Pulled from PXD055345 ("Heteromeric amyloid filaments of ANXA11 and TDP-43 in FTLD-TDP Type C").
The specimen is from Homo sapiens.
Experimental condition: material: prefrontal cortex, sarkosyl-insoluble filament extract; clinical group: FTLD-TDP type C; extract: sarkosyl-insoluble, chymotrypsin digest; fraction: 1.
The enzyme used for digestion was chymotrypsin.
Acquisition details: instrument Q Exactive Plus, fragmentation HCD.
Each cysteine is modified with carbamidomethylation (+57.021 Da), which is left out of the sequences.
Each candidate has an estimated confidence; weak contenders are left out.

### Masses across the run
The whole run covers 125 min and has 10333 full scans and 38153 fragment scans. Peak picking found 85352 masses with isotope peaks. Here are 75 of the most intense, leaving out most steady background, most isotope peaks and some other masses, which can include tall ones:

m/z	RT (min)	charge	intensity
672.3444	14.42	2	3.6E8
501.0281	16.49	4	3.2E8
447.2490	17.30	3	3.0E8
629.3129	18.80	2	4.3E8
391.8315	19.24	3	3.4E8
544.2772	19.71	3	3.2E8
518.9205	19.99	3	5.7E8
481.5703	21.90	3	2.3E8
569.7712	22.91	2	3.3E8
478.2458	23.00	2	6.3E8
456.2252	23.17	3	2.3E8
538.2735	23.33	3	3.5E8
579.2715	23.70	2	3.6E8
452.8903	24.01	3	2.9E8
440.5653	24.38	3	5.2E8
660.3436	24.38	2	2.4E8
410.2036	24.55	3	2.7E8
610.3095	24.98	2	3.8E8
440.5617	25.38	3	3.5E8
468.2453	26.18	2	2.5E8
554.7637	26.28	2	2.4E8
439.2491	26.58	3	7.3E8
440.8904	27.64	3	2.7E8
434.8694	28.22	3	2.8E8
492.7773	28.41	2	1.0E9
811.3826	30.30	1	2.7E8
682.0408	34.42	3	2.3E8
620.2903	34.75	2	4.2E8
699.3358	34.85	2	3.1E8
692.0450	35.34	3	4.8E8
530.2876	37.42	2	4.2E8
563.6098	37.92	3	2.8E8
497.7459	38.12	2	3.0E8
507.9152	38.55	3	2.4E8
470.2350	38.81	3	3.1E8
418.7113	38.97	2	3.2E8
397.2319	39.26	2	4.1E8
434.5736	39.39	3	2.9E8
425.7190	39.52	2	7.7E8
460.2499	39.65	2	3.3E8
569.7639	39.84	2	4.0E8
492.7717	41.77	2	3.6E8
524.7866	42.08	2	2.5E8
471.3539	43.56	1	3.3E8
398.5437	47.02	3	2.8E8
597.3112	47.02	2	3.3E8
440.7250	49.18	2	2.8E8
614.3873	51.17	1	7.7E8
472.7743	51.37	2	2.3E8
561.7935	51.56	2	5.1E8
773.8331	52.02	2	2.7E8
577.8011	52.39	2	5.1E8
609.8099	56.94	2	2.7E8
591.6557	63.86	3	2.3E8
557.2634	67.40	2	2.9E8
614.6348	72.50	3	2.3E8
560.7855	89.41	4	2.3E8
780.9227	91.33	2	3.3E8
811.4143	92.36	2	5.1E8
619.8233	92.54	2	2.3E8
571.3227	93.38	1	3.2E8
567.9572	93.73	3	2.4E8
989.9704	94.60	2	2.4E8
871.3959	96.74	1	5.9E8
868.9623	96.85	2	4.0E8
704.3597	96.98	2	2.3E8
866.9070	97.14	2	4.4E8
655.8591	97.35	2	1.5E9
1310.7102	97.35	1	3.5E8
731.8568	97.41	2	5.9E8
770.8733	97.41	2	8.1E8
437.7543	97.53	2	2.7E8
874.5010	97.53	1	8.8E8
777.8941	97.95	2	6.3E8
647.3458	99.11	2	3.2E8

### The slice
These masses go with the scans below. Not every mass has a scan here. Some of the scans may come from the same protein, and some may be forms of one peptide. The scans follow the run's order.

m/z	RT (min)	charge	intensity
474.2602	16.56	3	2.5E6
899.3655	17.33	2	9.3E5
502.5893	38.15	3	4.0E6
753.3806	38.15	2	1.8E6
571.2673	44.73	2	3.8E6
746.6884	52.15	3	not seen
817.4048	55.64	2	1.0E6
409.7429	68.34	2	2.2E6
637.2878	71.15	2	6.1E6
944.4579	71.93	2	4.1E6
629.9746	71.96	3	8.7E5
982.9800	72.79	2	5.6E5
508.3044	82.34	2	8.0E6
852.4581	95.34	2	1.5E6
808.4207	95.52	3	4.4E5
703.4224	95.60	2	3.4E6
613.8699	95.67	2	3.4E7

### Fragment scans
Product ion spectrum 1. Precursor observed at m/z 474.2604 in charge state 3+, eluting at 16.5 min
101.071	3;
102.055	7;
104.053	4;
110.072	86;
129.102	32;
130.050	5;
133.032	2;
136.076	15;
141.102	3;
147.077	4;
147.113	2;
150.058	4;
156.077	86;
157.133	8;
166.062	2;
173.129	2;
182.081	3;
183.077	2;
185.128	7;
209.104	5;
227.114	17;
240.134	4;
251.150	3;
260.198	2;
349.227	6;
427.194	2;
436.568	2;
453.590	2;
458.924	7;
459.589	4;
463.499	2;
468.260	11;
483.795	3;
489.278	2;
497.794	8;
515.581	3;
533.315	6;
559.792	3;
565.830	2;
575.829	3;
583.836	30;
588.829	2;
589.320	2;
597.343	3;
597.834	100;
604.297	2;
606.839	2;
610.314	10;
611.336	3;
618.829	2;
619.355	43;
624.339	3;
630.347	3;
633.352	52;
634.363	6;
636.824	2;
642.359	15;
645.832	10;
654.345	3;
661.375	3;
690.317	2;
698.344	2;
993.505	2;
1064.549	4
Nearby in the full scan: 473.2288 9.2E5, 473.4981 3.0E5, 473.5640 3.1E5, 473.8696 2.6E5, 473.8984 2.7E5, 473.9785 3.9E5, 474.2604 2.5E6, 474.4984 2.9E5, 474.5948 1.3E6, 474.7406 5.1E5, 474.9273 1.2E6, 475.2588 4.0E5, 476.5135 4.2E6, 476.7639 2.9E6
ID: IATVRRPAEAEAH
Probability correct: 0.99
Labelled peaks: 156.077 -> y1, 227.114 -> y2, 427.194 -> y4, 618.829 -> y11^2+, 654.345 -> y12^2+, 436.568 -> y12^3+, 185.128 -> b2, 349.227 -> b6^2+, 497.794 -> b9^2+, 533.315 -> b10^2+, 597.834 -> b11^2+, 633.352 -> b12^2+, 209.104 -> y2-H2O, 559.792 -> y10-NH3^2+, 610.314 -> y11-NH3^2+, 645.832 -> y12-NH3^2+, 489.278 -> b9-NH3^2+, 588.829 -> b11-H2O^2+, 589.320 -> b11-NH3^2+, 157.133 -> a2, 468.260 -> prec-H2O^3+, 102.055 -> Imm-E, 110.072 -> Imm-H

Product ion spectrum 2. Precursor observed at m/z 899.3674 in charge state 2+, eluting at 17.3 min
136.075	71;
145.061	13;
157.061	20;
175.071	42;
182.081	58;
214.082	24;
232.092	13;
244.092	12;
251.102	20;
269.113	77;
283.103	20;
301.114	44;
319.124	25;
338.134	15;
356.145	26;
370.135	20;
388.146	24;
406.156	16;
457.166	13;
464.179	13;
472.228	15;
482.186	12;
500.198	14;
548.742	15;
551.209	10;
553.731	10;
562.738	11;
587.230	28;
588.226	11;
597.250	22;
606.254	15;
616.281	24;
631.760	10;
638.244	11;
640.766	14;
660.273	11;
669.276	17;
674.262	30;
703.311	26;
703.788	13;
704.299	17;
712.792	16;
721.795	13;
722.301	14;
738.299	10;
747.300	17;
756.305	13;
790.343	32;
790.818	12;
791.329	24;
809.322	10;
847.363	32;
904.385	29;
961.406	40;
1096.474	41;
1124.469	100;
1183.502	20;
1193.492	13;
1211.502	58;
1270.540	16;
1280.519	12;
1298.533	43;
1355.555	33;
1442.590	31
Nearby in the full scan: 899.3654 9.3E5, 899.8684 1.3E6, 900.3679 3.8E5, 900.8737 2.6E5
ID: GGSGGRGSSSGGGYSSGSSSY
Probability correct: 0.99
Labelled peaks: 182.081 -> y1, 269.113 -> y2, 356.145 -> y3, 500.198 -> y5, 587.230 -> y6, 674.262 -> y7, 472.228 -> b6, 616.281 -> b8, 703.311 -> b9, 790.343 -> b10, 847.363 -> b11, 904.385 -> b12, 961.406 -> b13, 1124.469 -> b14, 562.738 -> b14^2+, 1211.502 -> b15, 606.254 -> b15^2+, 1298.533 -> b16, 1355.555 -> b17, 1442.590 -> b18, 721.795 -> b18^2+, 251.102 -> y2-H2O, 338.134 -> y3-H2O, 482.186 -> y5-H2O, 553.731 -> b14-H2O^2+, 1193.492 -> b15-H2O, 597.250 -> b15-H2O^2+, 1280.519 -> b16-H2O, 640.766 -> b16-H2O^2+, 669.276 -> b17-H2O^2+, 712.792 -> b18-H2O^2+, 756.305 -> b19-H2O^2+, 1096.474 -> a14, 1183.502 -> a15, 1270.540 -> a16, 145.061 -> internal GS, 157.061 -> internal SS-H2O, 175.071 -> internal SS, 214.082 -> internal GSS-H2O, 232.092 -> internal GSS, 319.124 -> internal GSSS, 136.075 -> Imm-Y, 722.301 -> b18^2+ isotope

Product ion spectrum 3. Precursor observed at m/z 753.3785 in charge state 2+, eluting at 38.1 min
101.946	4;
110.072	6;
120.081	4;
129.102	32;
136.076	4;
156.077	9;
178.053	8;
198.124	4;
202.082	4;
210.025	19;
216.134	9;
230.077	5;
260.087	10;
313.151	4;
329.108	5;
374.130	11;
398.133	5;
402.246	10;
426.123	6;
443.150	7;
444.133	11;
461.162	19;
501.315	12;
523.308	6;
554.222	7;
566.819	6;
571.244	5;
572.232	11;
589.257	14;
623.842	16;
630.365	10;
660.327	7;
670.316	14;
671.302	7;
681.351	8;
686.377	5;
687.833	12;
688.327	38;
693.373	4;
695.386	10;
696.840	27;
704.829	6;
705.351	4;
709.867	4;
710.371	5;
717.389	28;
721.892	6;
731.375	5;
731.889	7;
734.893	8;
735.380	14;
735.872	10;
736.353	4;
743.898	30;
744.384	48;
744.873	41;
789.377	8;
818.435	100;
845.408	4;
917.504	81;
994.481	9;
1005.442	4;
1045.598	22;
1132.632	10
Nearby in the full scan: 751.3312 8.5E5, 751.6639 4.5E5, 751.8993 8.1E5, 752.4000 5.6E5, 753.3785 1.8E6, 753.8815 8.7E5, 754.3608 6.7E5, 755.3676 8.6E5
ID: SGDNSKVTSEVNRL
Probability correct: 0.99
Labelled peaks: 402.246 -> y3, 501.315 -> y4, 717.389 -> y6, 818.435 -> y7, 917.504 -> y8, 1045.598 -> y9, 523.308 -> y9^2+, 1132.632 -> y10, 566.819 -> y10^2+, 623.842 -> y11^2+, 681.351 -> y12^2+, 709.867 -> y13^2+, 260.087 -> b3, 374.130 -> b4, 461.162 -> b5, 589.257 -> b6, 688.327 -> b7, 789.377 -> b8, 1005.442 -> b10, 687.833 -> b13^2+, 443.150 -> b5-H2O, 444.133 -> b5-NH3, 571.244 -> b6-H2O, 572.232 -> b6-NH3, 670.316 -> b7-H2O, 671.302 -> b7-NH3, 660.327 -> a7, 744.873 -> prec-NH3^2+, 198.124 -> internal SK-H2O, 202.082 -> internal NS, 216.134 -> internal SK, 230.077 -> internal DN, 710.371 -> y13^2+ isotope

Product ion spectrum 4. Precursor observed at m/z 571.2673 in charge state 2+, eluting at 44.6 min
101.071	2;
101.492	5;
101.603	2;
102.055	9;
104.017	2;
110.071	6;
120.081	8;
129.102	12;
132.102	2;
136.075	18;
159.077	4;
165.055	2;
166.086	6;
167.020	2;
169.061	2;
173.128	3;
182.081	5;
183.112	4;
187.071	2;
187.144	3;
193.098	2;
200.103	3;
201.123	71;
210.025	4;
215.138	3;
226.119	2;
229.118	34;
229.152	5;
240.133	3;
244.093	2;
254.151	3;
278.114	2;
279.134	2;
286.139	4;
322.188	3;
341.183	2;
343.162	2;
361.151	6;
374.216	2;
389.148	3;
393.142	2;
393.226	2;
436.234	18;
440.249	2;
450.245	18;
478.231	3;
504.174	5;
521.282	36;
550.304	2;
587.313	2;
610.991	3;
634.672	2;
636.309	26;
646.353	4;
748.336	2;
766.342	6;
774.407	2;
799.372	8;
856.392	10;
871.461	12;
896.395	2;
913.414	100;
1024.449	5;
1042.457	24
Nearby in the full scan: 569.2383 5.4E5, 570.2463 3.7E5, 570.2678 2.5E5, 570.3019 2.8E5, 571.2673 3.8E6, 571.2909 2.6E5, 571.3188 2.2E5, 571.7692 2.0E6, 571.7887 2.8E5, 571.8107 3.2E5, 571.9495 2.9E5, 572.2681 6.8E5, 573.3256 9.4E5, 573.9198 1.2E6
ID: VEGGYDAGARF
Probability correct: 0.99
Labelled peaks: 166.086 -> y1, 322.188 -> y2, 393.226 -> y3, 450.245 -> y4, 521.282 -> y5, 636.309 -> y6, 799.372 -> y7, 856.392 -> y8, 913.414 -> y9, 1042.457 -> y10, 229.118 -> b2, 286.139 -> b3, 343.162 -> b4, 896.395 -> y9-NH3, 1024.449 -> y10-H2O, 201.123 -> a2, 159.077 -> internal EG-CO, 169.061 -> internal EG-H2O, 187.071 -> internal EG, 200.103 -> internal AGA, 244.093 -> internal EGG, 278.114 -> internal GGY, 393.142 -> internal GGYD, 102.055 -> Imm-E, 120.081 -> Imm-F, 136.075 -> Imm-Y

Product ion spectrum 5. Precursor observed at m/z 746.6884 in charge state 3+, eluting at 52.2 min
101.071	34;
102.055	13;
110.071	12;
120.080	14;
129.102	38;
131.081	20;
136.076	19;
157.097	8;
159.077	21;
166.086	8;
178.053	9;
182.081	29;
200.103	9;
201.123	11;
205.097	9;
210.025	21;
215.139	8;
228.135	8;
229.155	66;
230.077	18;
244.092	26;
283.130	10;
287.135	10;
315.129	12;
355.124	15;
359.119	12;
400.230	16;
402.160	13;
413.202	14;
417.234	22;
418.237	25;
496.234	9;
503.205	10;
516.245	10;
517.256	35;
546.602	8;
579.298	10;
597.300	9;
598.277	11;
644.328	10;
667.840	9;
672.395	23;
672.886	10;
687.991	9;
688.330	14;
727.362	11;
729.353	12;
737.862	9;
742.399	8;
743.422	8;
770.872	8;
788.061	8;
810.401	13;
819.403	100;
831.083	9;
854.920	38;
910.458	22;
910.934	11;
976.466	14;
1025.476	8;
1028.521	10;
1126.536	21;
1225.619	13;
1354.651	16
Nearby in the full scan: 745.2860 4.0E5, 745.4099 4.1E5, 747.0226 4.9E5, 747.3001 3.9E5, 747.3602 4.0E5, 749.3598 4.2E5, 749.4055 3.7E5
ID: SAQDQAPSVEVTDEDTVKRY
Probability correct: 0.99
Labelled peaks: 182.081 -> y1, 910.458 -> y7, 1025.476 -> y8, 1126.536 -> y9, 1225.619 -> y10, 1354.651 -> y11, 727.362 -> y12^2+, 770.872 -> y13^2+, 819.403 -> y14^2+, 854.920 -> y15^2+, 976.466 -> y17^2+, 159.077 -> b2, 287.135 -> b3, 402.160 -> b4, 810.401 -> y14-H2O^2+, 131.081 -> a2, 315.129 -> internal AQD, 413.202 -> internal PSVE, 101.071 -> Imm-Q, 102.055 -> Imm-E, 136.076 -> Imm-Y

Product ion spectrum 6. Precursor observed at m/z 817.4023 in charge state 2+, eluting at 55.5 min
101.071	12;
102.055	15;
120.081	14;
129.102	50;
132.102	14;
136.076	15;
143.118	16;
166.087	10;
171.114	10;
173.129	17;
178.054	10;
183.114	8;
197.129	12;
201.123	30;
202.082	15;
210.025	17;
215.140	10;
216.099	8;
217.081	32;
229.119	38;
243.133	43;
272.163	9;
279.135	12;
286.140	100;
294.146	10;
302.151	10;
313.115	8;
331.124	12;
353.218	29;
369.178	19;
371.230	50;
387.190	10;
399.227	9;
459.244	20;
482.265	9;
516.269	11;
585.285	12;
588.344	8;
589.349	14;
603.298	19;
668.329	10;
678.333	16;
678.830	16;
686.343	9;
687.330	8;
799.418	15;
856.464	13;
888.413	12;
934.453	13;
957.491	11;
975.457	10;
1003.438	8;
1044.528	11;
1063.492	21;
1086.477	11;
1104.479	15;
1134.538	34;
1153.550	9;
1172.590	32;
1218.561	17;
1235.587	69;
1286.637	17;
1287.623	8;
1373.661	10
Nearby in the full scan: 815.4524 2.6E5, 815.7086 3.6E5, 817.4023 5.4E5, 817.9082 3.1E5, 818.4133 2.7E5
ID: LDGLTAERTSQNSEL
Probability correct: 0.99
Labelled peaks: 132.102 -> y1, 934.453 -> y8, 1063.492 -> y9, 1134.538 -> y10, 1235.587 -> y11, 229.119 -> b2, 286.140 -> b3, 399.227 -> b4, 856.464 -> b8, 957.491 -> b9, 1044.528 -> b10, 1172.590 -> b11, 1286.637 -> b12, 1373.661 -> b13, 687.330 -> b13^2+, 243.133 -> y2-H2O, 1218.561 -> y11-NH3, 482.265 -> b5-H2O, 678.333 -> b13-H2O^2+, 678.830 -> b13-NH3^2+, 201.123 -> a2, 371.230 -> a4, 143.118 -> internal GL-CO, 171.114 -> internal GL, 197.129 -> internal LT-H2O, 202.082 -> internal NS, 215.140 -> internal LT, 216.099 -> internal SQ, 217.081 -> internal SE, 313.115 -> internal NSE-H2O, 331.124 -> internal NSE, 387.190 -> internal DGLT, 101.071 -> Imm-Q, 102.055 -> Imm-E

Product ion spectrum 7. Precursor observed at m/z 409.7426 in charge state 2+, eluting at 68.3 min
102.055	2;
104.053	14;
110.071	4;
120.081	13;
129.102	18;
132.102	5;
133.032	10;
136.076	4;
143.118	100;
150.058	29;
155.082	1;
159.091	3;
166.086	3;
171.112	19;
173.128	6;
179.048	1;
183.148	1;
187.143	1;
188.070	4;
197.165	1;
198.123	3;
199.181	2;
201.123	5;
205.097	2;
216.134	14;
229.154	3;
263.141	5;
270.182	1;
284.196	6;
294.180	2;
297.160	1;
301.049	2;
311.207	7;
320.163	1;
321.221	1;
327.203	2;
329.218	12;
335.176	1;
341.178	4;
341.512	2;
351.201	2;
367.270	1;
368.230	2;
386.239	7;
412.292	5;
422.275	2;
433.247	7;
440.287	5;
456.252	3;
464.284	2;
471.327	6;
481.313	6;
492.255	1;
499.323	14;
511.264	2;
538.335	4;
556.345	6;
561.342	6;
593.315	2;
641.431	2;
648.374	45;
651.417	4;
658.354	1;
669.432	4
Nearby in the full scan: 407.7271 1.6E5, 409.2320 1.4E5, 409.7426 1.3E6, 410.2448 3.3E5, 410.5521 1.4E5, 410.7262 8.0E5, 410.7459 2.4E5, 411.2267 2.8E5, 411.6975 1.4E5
ID: GLSKIGLM
Probability correct: 0.90
Labelled peaks: 150.058 -> y1, 263.141 -> y2, 320.163 -> y3, 433.247 -> y4, 561.342 -> y5, 648.374 -> y6, 171.112 -> b2, 386.239 -> b4, 499.323 -> b5, 556.345 -> b6, 669.432 -> b7, 368.230 -> b4-H2O, 481.313 -> b5-H2O, 538.335 -> b6-H2O, 651.417 -> b7-H2O, 143.118 -> a2, 471.327 -> a5, 641.431 -> a7, 173.128 -> internal LS-CO, 198.123 -> internal SK-H2O, 201.123 -> internal LS, 216.134 -> internal SK, 284.196 -> internal IGL, 311.207 -> internal LSK-H2O, 329.218 -> internal LSK, 412.292 -> internal KIGL, 104.053 -> Imm-M

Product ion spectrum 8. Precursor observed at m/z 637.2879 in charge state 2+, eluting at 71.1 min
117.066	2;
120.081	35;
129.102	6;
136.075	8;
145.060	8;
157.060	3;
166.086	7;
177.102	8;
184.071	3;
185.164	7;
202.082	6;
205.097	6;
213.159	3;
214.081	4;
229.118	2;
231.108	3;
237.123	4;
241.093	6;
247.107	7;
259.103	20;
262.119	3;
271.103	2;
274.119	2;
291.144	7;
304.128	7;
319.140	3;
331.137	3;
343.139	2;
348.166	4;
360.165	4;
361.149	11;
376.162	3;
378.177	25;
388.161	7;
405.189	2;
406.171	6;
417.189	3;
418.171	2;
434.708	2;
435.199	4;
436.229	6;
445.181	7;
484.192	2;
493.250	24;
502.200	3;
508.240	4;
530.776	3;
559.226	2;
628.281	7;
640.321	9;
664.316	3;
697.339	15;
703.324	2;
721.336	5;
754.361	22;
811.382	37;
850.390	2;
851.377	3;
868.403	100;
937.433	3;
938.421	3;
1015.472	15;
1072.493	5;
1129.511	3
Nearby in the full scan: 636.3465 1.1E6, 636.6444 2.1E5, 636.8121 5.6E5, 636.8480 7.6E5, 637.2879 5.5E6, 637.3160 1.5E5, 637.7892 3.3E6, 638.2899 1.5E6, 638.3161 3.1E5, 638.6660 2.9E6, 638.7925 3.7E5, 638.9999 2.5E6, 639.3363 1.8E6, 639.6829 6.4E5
ID: SGGGFGGGGFGGGRF
Probability correct: 0.99
Labelled peaks: 166.086 -> y1, 436.229 -> y4, 493.250 -> y5, 640.321 -> y6, 697.339 -> y7, 754.361 -> y8, 811.382 -> y9, 868.403 -> y10, 434.708 -> y10^2+, 1015.472 -> y11, 508.240 -> y11^2+, 1072.493 -> y12, 1129.511 -> y13, 145.060 -> b2, 202.082 -> b3, 259.103 -> b4, 406.171 -> b5, 851.377 -> y10-NH3, 184.071 -> b3-H2O, 241.093 -> b4-H2O, 388.161 -> b5-H2O, 445.181 -> b6-H2O, 502.200 -> b7-H2O, 559.226 -> b8-H2O, 117.066 -> a2, 231.108 -> a4, 378.177 -> a5, 628.281 -> prec-H2O^2+, 177.102 -> internal GF-CO, 205.097 -> internal GF, 262.119 -> internal GGF, 319.140 -> internal GGGF, 120.081 -> Imm-F

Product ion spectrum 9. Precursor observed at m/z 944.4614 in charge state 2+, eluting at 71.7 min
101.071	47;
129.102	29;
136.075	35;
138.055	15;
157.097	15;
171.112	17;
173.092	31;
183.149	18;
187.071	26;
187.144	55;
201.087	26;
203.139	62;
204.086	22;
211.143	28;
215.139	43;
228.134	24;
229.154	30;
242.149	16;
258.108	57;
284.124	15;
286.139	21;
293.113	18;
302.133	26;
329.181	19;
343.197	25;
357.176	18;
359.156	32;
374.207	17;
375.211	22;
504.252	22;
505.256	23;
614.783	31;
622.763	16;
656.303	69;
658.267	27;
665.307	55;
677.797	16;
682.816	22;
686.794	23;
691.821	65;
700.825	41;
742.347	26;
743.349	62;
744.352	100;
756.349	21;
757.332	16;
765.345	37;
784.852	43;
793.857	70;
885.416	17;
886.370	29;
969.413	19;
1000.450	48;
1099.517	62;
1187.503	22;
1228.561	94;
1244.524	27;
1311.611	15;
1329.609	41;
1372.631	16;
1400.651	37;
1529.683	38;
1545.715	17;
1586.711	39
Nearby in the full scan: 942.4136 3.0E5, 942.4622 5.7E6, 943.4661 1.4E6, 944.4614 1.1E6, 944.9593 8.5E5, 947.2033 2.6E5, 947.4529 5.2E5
ID: TLQPRCEDVETAEGVAL
Probability correct: 0.99
Labelled peaks: 203.139 -> y2, 1545.715 -> y14, 215.139 -> b2, 343.197 -> b3, 885.416 -> b7, 1000.450 -> b8, 1099.517 -> b9, 1228.561 -> b10, 614.783 -> b10^2+, 1329.609 -> b11, 665.307 -> b11^2+, 1400.651 -> b12, 700.825 -> b12^2+, 1529.683 -> b13, 765.345 -> b13^2+, 1586.711 -> b14, 793.857 -> b14^2+, 656.303 -> b11-H2O^2+, 691.821 -> b12-H2O^2+, 756.349 -> b13-H2O^2+, 784.852 -> b14-H2O^2+, 187.144 -> a2, 129.102 -> internal GV-CO, 157.097 -> internal GV, 171.112 -> internal VA, 173.092 -> internal TA, 187.071 -> internal EG, 201.087 -> internal AE, 228.134 -> internal GVA, 242.149 -> internal LQ, 258.108 -> internal AEG, 284.124 -> internal ETA-H2O, 286.139 -> internal EGV, 302.133 -> internal ETA, 357.176 -> internal AEGV, 359.156 -> internal TAEG, 757.332 -> internal PRCEDV, 101.071 -> Imm-Q

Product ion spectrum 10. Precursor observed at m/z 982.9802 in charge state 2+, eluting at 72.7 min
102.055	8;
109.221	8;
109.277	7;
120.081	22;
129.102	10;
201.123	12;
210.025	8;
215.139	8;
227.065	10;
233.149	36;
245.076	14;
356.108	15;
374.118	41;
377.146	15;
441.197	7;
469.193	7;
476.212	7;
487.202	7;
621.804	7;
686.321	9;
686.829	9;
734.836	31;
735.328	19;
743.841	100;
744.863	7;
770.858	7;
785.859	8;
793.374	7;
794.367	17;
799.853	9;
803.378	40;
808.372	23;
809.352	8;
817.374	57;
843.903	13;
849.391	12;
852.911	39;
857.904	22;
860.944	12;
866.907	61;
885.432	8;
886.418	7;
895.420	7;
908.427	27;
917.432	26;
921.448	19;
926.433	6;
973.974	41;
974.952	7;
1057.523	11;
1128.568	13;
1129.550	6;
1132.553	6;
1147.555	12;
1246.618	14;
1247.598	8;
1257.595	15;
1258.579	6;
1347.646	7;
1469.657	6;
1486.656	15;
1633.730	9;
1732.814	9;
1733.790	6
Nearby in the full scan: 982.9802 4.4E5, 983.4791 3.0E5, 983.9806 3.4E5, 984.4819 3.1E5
ID: EDEINKRTAAENDFVTL
Probability correct: 0.99
Labelled peaks: 233.149 -> y2, 908.427 -> y8, 860.944 -> y15^2+, 245.076 -> b2, 374.118 -> b3, 487.202 -> b4, 885.432 -> b7, 1057.523 -> b9, 1128.568 -> b10, 1257.595 -> b11, 686.321 -> b12^2+, 743.841 -> b13^2+, 1633.730 -> b14, 817.374 -> b14^2+, 1732.814 -> b15, 866.907 -> b15^2+, 917.432 -> b16^2+, 215.139 -> y2-H2O, 227.065 -> b2-H2O, 356.108 -> b3-H2O, 469.193 -> b4-H2O, 1469.657 -> b13-NH3, 734.836 -> b13-H2O^2+, 735.328 -> b13-NH3^2+, 808.372 -> b14-H2O^2+, 857.904 -> b15-H2O^2+, 102.055 -> a1, 973.974 -> prec-H2O^2+, 201.123 -> internal VT, 377.146 -> internal NDF, 476.212 -> internal NDFV, 120.081 -> Imm-F

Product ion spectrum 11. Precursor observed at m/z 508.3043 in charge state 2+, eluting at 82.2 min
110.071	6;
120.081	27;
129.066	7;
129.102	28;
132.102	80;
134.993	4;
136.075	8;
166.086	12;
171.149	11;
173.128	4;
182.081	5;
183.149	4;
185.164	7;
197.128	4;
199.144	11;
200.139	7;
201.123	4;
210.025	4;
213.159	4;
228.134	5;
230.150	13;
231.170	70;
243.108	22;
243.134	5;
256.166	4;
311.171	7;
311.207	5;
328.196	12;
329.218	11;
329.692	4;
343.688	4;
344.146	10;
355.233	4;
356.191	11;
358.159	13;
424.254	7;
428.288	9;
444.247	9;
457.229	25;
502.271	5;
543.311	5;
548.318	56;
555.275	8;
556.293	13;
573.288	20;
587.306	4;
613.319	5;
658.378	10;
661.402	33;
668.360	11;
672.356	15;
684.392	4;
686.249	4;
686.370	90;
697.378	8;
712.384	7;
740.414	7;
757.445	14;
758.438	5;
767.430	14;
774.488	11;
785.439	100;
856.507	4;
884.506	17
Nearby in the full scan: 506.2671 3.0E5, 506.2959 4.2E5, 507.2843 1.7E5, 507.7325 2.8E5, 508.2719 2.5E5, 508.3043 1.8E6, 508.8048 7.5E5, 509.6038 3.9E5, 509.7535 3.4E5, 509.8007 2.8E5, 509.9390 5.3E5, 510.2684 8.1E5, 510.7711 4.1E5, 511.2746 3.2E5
ID: TKVDEIVVL
Probability correct: 0.99
Labelled peaks: 132.102 -> y1, 231.170 -> y2, 230.150 -> b2, 329.218 -> b3, 444.247 -> b4, 573.288 -> b5, 686.370 -> b6, 343.688 -> b6^2+, 785.439 -> b7, 884.506 -> b8, 213.159 -> y2-H2O, 311.207 -> b3-H2O, 555.275 -> b5-H2O, 668.360 -> b6-H2O, 767.430 -> b7-H2O, 658.378 -> a6, 757.445 -> a7, 856.507 -> a8, 171.149 -> internal VV-CO, 199.144 -> internal VV, 243.134 -> internal EI, 344.146 -> internal VDE, 358.159 -> internal DEI, 457.229 -> internal VDEI

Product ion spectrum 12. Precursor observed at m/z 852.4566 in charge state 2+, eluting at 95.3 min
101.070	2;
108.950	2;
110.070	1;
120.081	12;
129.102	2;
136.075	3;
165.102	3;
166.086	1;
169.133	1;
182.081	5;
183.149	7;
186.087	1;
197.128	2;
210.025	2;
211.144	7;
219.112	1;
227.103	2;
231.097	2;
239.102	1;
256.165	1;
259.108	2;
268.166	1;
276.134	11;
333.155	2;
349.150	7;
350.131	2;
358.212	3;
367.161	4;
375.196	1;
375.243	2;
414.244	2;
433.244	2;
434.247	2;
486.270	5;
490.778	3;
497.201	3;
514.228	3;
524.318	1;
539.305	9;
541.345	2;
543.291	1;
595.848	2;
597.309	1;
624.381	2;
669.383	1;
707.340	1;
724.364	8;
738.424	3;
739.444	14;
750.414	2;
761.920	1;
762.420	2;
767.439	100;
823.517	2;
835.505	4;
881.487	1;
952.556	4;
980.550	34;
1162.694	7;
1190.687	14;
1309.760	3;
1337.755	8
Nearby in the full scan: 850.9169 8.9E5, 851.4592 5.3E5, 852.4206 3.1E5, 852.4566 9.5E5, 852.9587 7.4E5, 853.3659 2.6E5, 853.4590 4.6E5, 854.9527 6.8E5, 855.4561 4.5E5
ID: VGTRPINLEPIFQGY
Probability correct: 0.99
Labelled peaks: 182.081 -> y1, 239.102 -> y2, 367.161 -> y3, 514.228 -> y4, 724.364 -> y6, 414.244 -> b4, 624.381 -> b6, 738.424 -> b7, 980.550 -> b9, 490.778 -> b9^2+, 539.305 -> b10^2+, 1190.687 -> b11, 595.848 -> b11^2+, 1337.755 -> b12, 669.383 -> b12^2+, 761.920 -> b14^2+, 349.150 -> y3-H2O, 350.131 -> y3-NH3, 497.201 -> y4-NH3, 707.340 -> y6-NH3, 129.102 -> a2, 952.556 -> a9, 1162.694 -> a11, 1309.760 -> a12, 333.155 -> internal FQG, 358.212 -> internal PIF, 486.270 -> internal PIFQ, 543.291 -> internal PIFQG, 101.070 -> Imm-Q, 120.081 -> Imm-F, 136.075 -> Imm-Y, 762.420 -> b14^2+ isotope

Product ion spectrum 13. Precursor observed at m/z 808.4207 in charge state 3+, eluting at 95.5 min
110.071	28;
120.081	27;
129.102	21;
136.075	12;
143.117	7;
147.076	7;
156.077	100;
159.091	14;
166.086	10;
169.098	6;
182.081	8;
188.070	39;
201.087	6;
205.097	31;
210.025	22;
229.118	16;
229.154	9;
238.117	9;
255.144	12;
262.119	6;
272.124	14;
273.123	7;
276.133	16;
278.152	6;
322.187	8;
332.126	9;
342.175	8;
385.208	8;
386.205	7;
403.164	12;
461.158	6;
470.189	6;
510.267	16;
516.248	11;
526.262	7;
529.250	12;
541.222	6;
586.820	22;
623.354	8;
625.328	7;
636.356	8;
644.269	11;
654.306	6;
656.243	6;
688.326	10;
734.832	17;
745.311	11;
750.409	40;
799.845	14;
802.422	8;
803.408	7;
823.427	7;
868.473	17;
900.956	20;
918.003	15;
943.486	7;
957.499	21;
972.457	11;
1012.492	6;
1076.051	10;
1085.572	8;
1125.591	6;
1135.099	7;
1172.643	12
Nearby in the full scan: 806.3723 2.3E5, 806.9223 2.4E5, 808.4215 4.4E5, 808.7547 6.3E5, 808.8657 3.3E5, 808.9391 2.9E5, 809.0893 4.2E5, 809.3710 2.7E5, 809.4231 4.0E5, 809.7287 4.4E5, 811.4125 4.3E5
ID: SGDNSKVTSEVNRLLAELPASVH
Probability correct: 0.90
Labelled peaks: 156.077 -> y1, 255.144 -> y2, 342.175 -> y3, 510.267 -> y5, 623.354 -> y6, 823.427 -> y8, 868.473 -> y16^2+, 918.003 -> y17^2+, 461.158 -> b5, 688.326 -> b7, 900.956 -> b17^2+, 957.499 -> b18^2+, 1076.051 -> b21-H2O^2+, 1125.591 -> b22-H2O^2+, 802.422 -> prec-H2O^3+, 110.071 -> Imm-H

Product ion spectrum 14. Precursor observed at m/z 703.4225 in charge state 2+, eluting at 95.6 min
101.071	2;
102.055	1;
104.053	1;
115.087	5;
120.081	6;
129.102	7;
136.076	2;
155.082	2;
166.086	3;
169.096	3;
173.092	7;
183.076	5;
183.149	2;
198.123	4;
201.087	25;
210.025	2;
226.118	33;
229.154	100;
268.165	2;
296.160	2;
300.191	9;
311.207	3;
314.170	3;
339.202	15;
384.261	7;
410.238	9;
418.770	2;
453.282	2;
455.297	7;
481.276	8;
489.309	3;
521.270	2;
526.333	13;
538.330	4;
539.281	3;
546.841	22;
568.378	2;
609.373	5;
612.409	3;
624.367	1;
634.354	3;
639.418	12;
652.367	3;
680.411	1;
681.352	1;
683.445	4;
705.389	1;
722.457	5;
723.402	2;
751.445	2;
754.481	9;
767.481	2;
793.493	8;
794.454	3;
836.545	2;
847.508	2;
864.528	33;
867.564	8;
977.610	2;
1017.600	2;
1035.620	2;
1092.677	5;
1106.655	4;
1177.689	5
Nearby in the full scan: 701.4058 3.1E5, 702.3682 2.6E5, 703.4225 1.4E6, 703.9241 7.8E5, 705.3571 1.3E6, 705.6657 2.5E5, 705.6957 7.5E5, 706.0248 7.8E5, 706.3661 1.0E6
ID: EALPQIAAKIAAPL
Probability correct: 0.99
Labelled peaks: 229.154 -> y2, 300.191 -> y3, 612.409 -> y6, 683.445 -> y7, 754.481 -> y8, 867.564 -> y9, 1092.677 -> y11, 546.841 -> y11^2+, 201.087 -> b2, 314.170 -> b3, 539.281 -> b5, 652.367 -> b6, 723.402 -> b7, 1035.620 -> b10, 1106.655 -> b11, 1177.689 -> b12, 538.330 -> y11-NH3^2+, 183.076 -> b2-H2O, 296.160 -> b3-H2O, 521.270 -> b5-H2O, 634.354 -> b6-H2O, 705.389 -> b7-H2O, 1017.600 -> b10-H2O, 102.055 -> a1, 173.092 -> a2, 624.367 -> a6, 169.096 -> internal AP, 198.123 -> internal PQ-CO, 226.118 -> internal PQ, 339.202 -> internal LPQ, 384.261 -> internal IAAK, 410.238 -> internal ALPQ, 481.276 -> internal PQIAA, 609.373 -> internal PQIAAK, 101.071 -> Imm-Q

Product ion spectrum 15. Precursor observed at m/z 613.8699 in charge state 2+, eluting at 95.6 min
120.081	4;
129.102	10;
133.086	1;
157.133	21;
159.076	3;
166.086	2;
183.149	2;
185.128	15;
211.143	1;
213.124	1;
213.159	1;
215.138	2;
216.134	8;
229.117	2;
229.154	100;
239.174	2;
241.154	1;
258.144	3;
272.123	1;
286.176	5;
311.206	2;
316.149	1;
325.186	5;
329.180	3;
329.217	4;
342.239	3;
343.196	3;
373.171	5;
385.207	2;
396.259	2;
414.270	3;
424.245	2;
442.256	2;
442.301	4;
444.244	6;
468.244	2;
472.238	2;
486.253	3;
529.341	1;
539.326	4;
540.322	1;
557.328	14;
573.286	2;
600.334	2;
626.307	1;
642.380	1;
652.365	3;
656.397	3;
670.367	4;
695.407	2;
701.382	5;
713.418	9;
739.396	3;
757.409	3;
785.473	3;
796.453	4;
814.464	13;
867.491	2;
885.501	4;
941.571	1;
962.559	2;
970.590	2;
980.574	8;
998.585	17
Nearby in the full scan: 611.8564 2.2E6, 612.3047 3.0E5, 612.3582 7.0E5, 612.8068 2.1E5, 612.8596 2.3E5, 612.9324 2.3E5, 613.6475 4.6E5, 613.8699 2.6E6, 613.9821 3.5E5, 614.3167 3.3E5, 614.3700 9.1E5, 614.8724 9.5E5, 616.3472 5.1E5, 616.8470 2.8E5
ID: ALTGVDLSKIPL
Probability correct: 0.99
Labelled peaks: 229.154 -> y2, 342.239 -> y3, 785.473 -> y7, 941.571 -> y9, 185.128 -> b2, 286.176 -> b3, 343.196 -> b4, 757.409 -> b8, 885.501 -> b9, 998.585 -> b10, 211.143 -> y2-H2O, 325.186 -> b4-H2O, 652.365 -> b7-H2O, 739.396 -> b8-H2O, 867.491 -> b9-H2O, 980.574 -> b10-H2O, 157.133 -> a2, 970.590 -> a10, 159.076 -> internal TG, 215.138 -> internal LT, 216.134 -> internal SK, 229.117 -> internal DL, 258.144 -> internal TGV, 272.123 -> internal GVD, 311.206 -> internal LSK-H2O, 316.149 -> internal DLS, 329.217 -> internal LSK, 373.171 -> internal TGVD, 385.207 -> internal GVDL, 442.301 -> internal LSKI, 444.244 -> internal DLSK

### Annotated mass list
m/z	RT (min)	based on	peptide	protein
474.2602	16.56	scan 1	IATVRRPAEAEAH	FLOT2
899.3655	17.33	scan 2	GGSGGRGSSSGGGYSSGSSSY	KRT2 (or a close relative), a contaminant
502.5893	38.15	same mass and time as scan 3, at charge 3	SGDNSKVTSEVNRL	FLOT2
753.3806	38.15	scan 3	SGDNSKVTSEVNRL	FLOT2
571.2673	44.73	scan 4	VEGGYDAGARF	DAZAP2
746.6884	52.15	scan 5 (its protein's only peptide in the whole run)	SAQDQAPSVEVTDEDTVKRY	XPR1 (rests on one peptide)
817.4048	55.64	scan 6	LDGLTAERTSQNSEL	KRT2 (or a close relative), a contaminant
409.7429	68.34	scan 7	GLSKIGLM	MAST3 (or a close relative)
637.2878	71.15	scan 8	SGGGFGGGGFGGGRF	KRT2 (or a close relative), a contaminant
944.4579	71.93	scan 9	TLQPRCEDVETAEGVAL	FLOT2
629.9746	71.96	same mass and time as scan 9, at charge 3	TLQPRCEDVETAEGVAL	FLOT2
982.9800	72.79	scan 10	EDEINKRTAAENDFVTL	KRT2 (or a close relative), a contaminant
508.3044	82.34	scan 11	TKVDEIVVL	FLOT2
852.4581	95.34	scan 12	VGTRPINLEPIFQGY	KRT2 (or a close relative), a contaminant
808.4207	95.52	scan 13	SGDNSKVTSEVNRLLAELPASVH	FLOT2
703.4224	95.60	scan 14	EALPQIAAKIAAPL	FLOT2
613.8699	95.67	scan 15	ALTGVDLSKIPL	FLOT2

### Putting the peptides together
- Scans 1, 3, 9, 11, 13, 14 and 15: 7 peptides of Flotillin-2 (FLOT2, Q14254). These scans cover residues 51-67, 283-295 and 362-419 of its 428 residues.
- Scans 2, 6, 8, 10 and 12: 5 peptides of Keratin, type II cytoskeletal 2 epidermal (KRT2, P35908), a common contaminant. These scans cover residues 109-123, 218-232, 240-254, 269-285 and 519-539 of its 639 residues.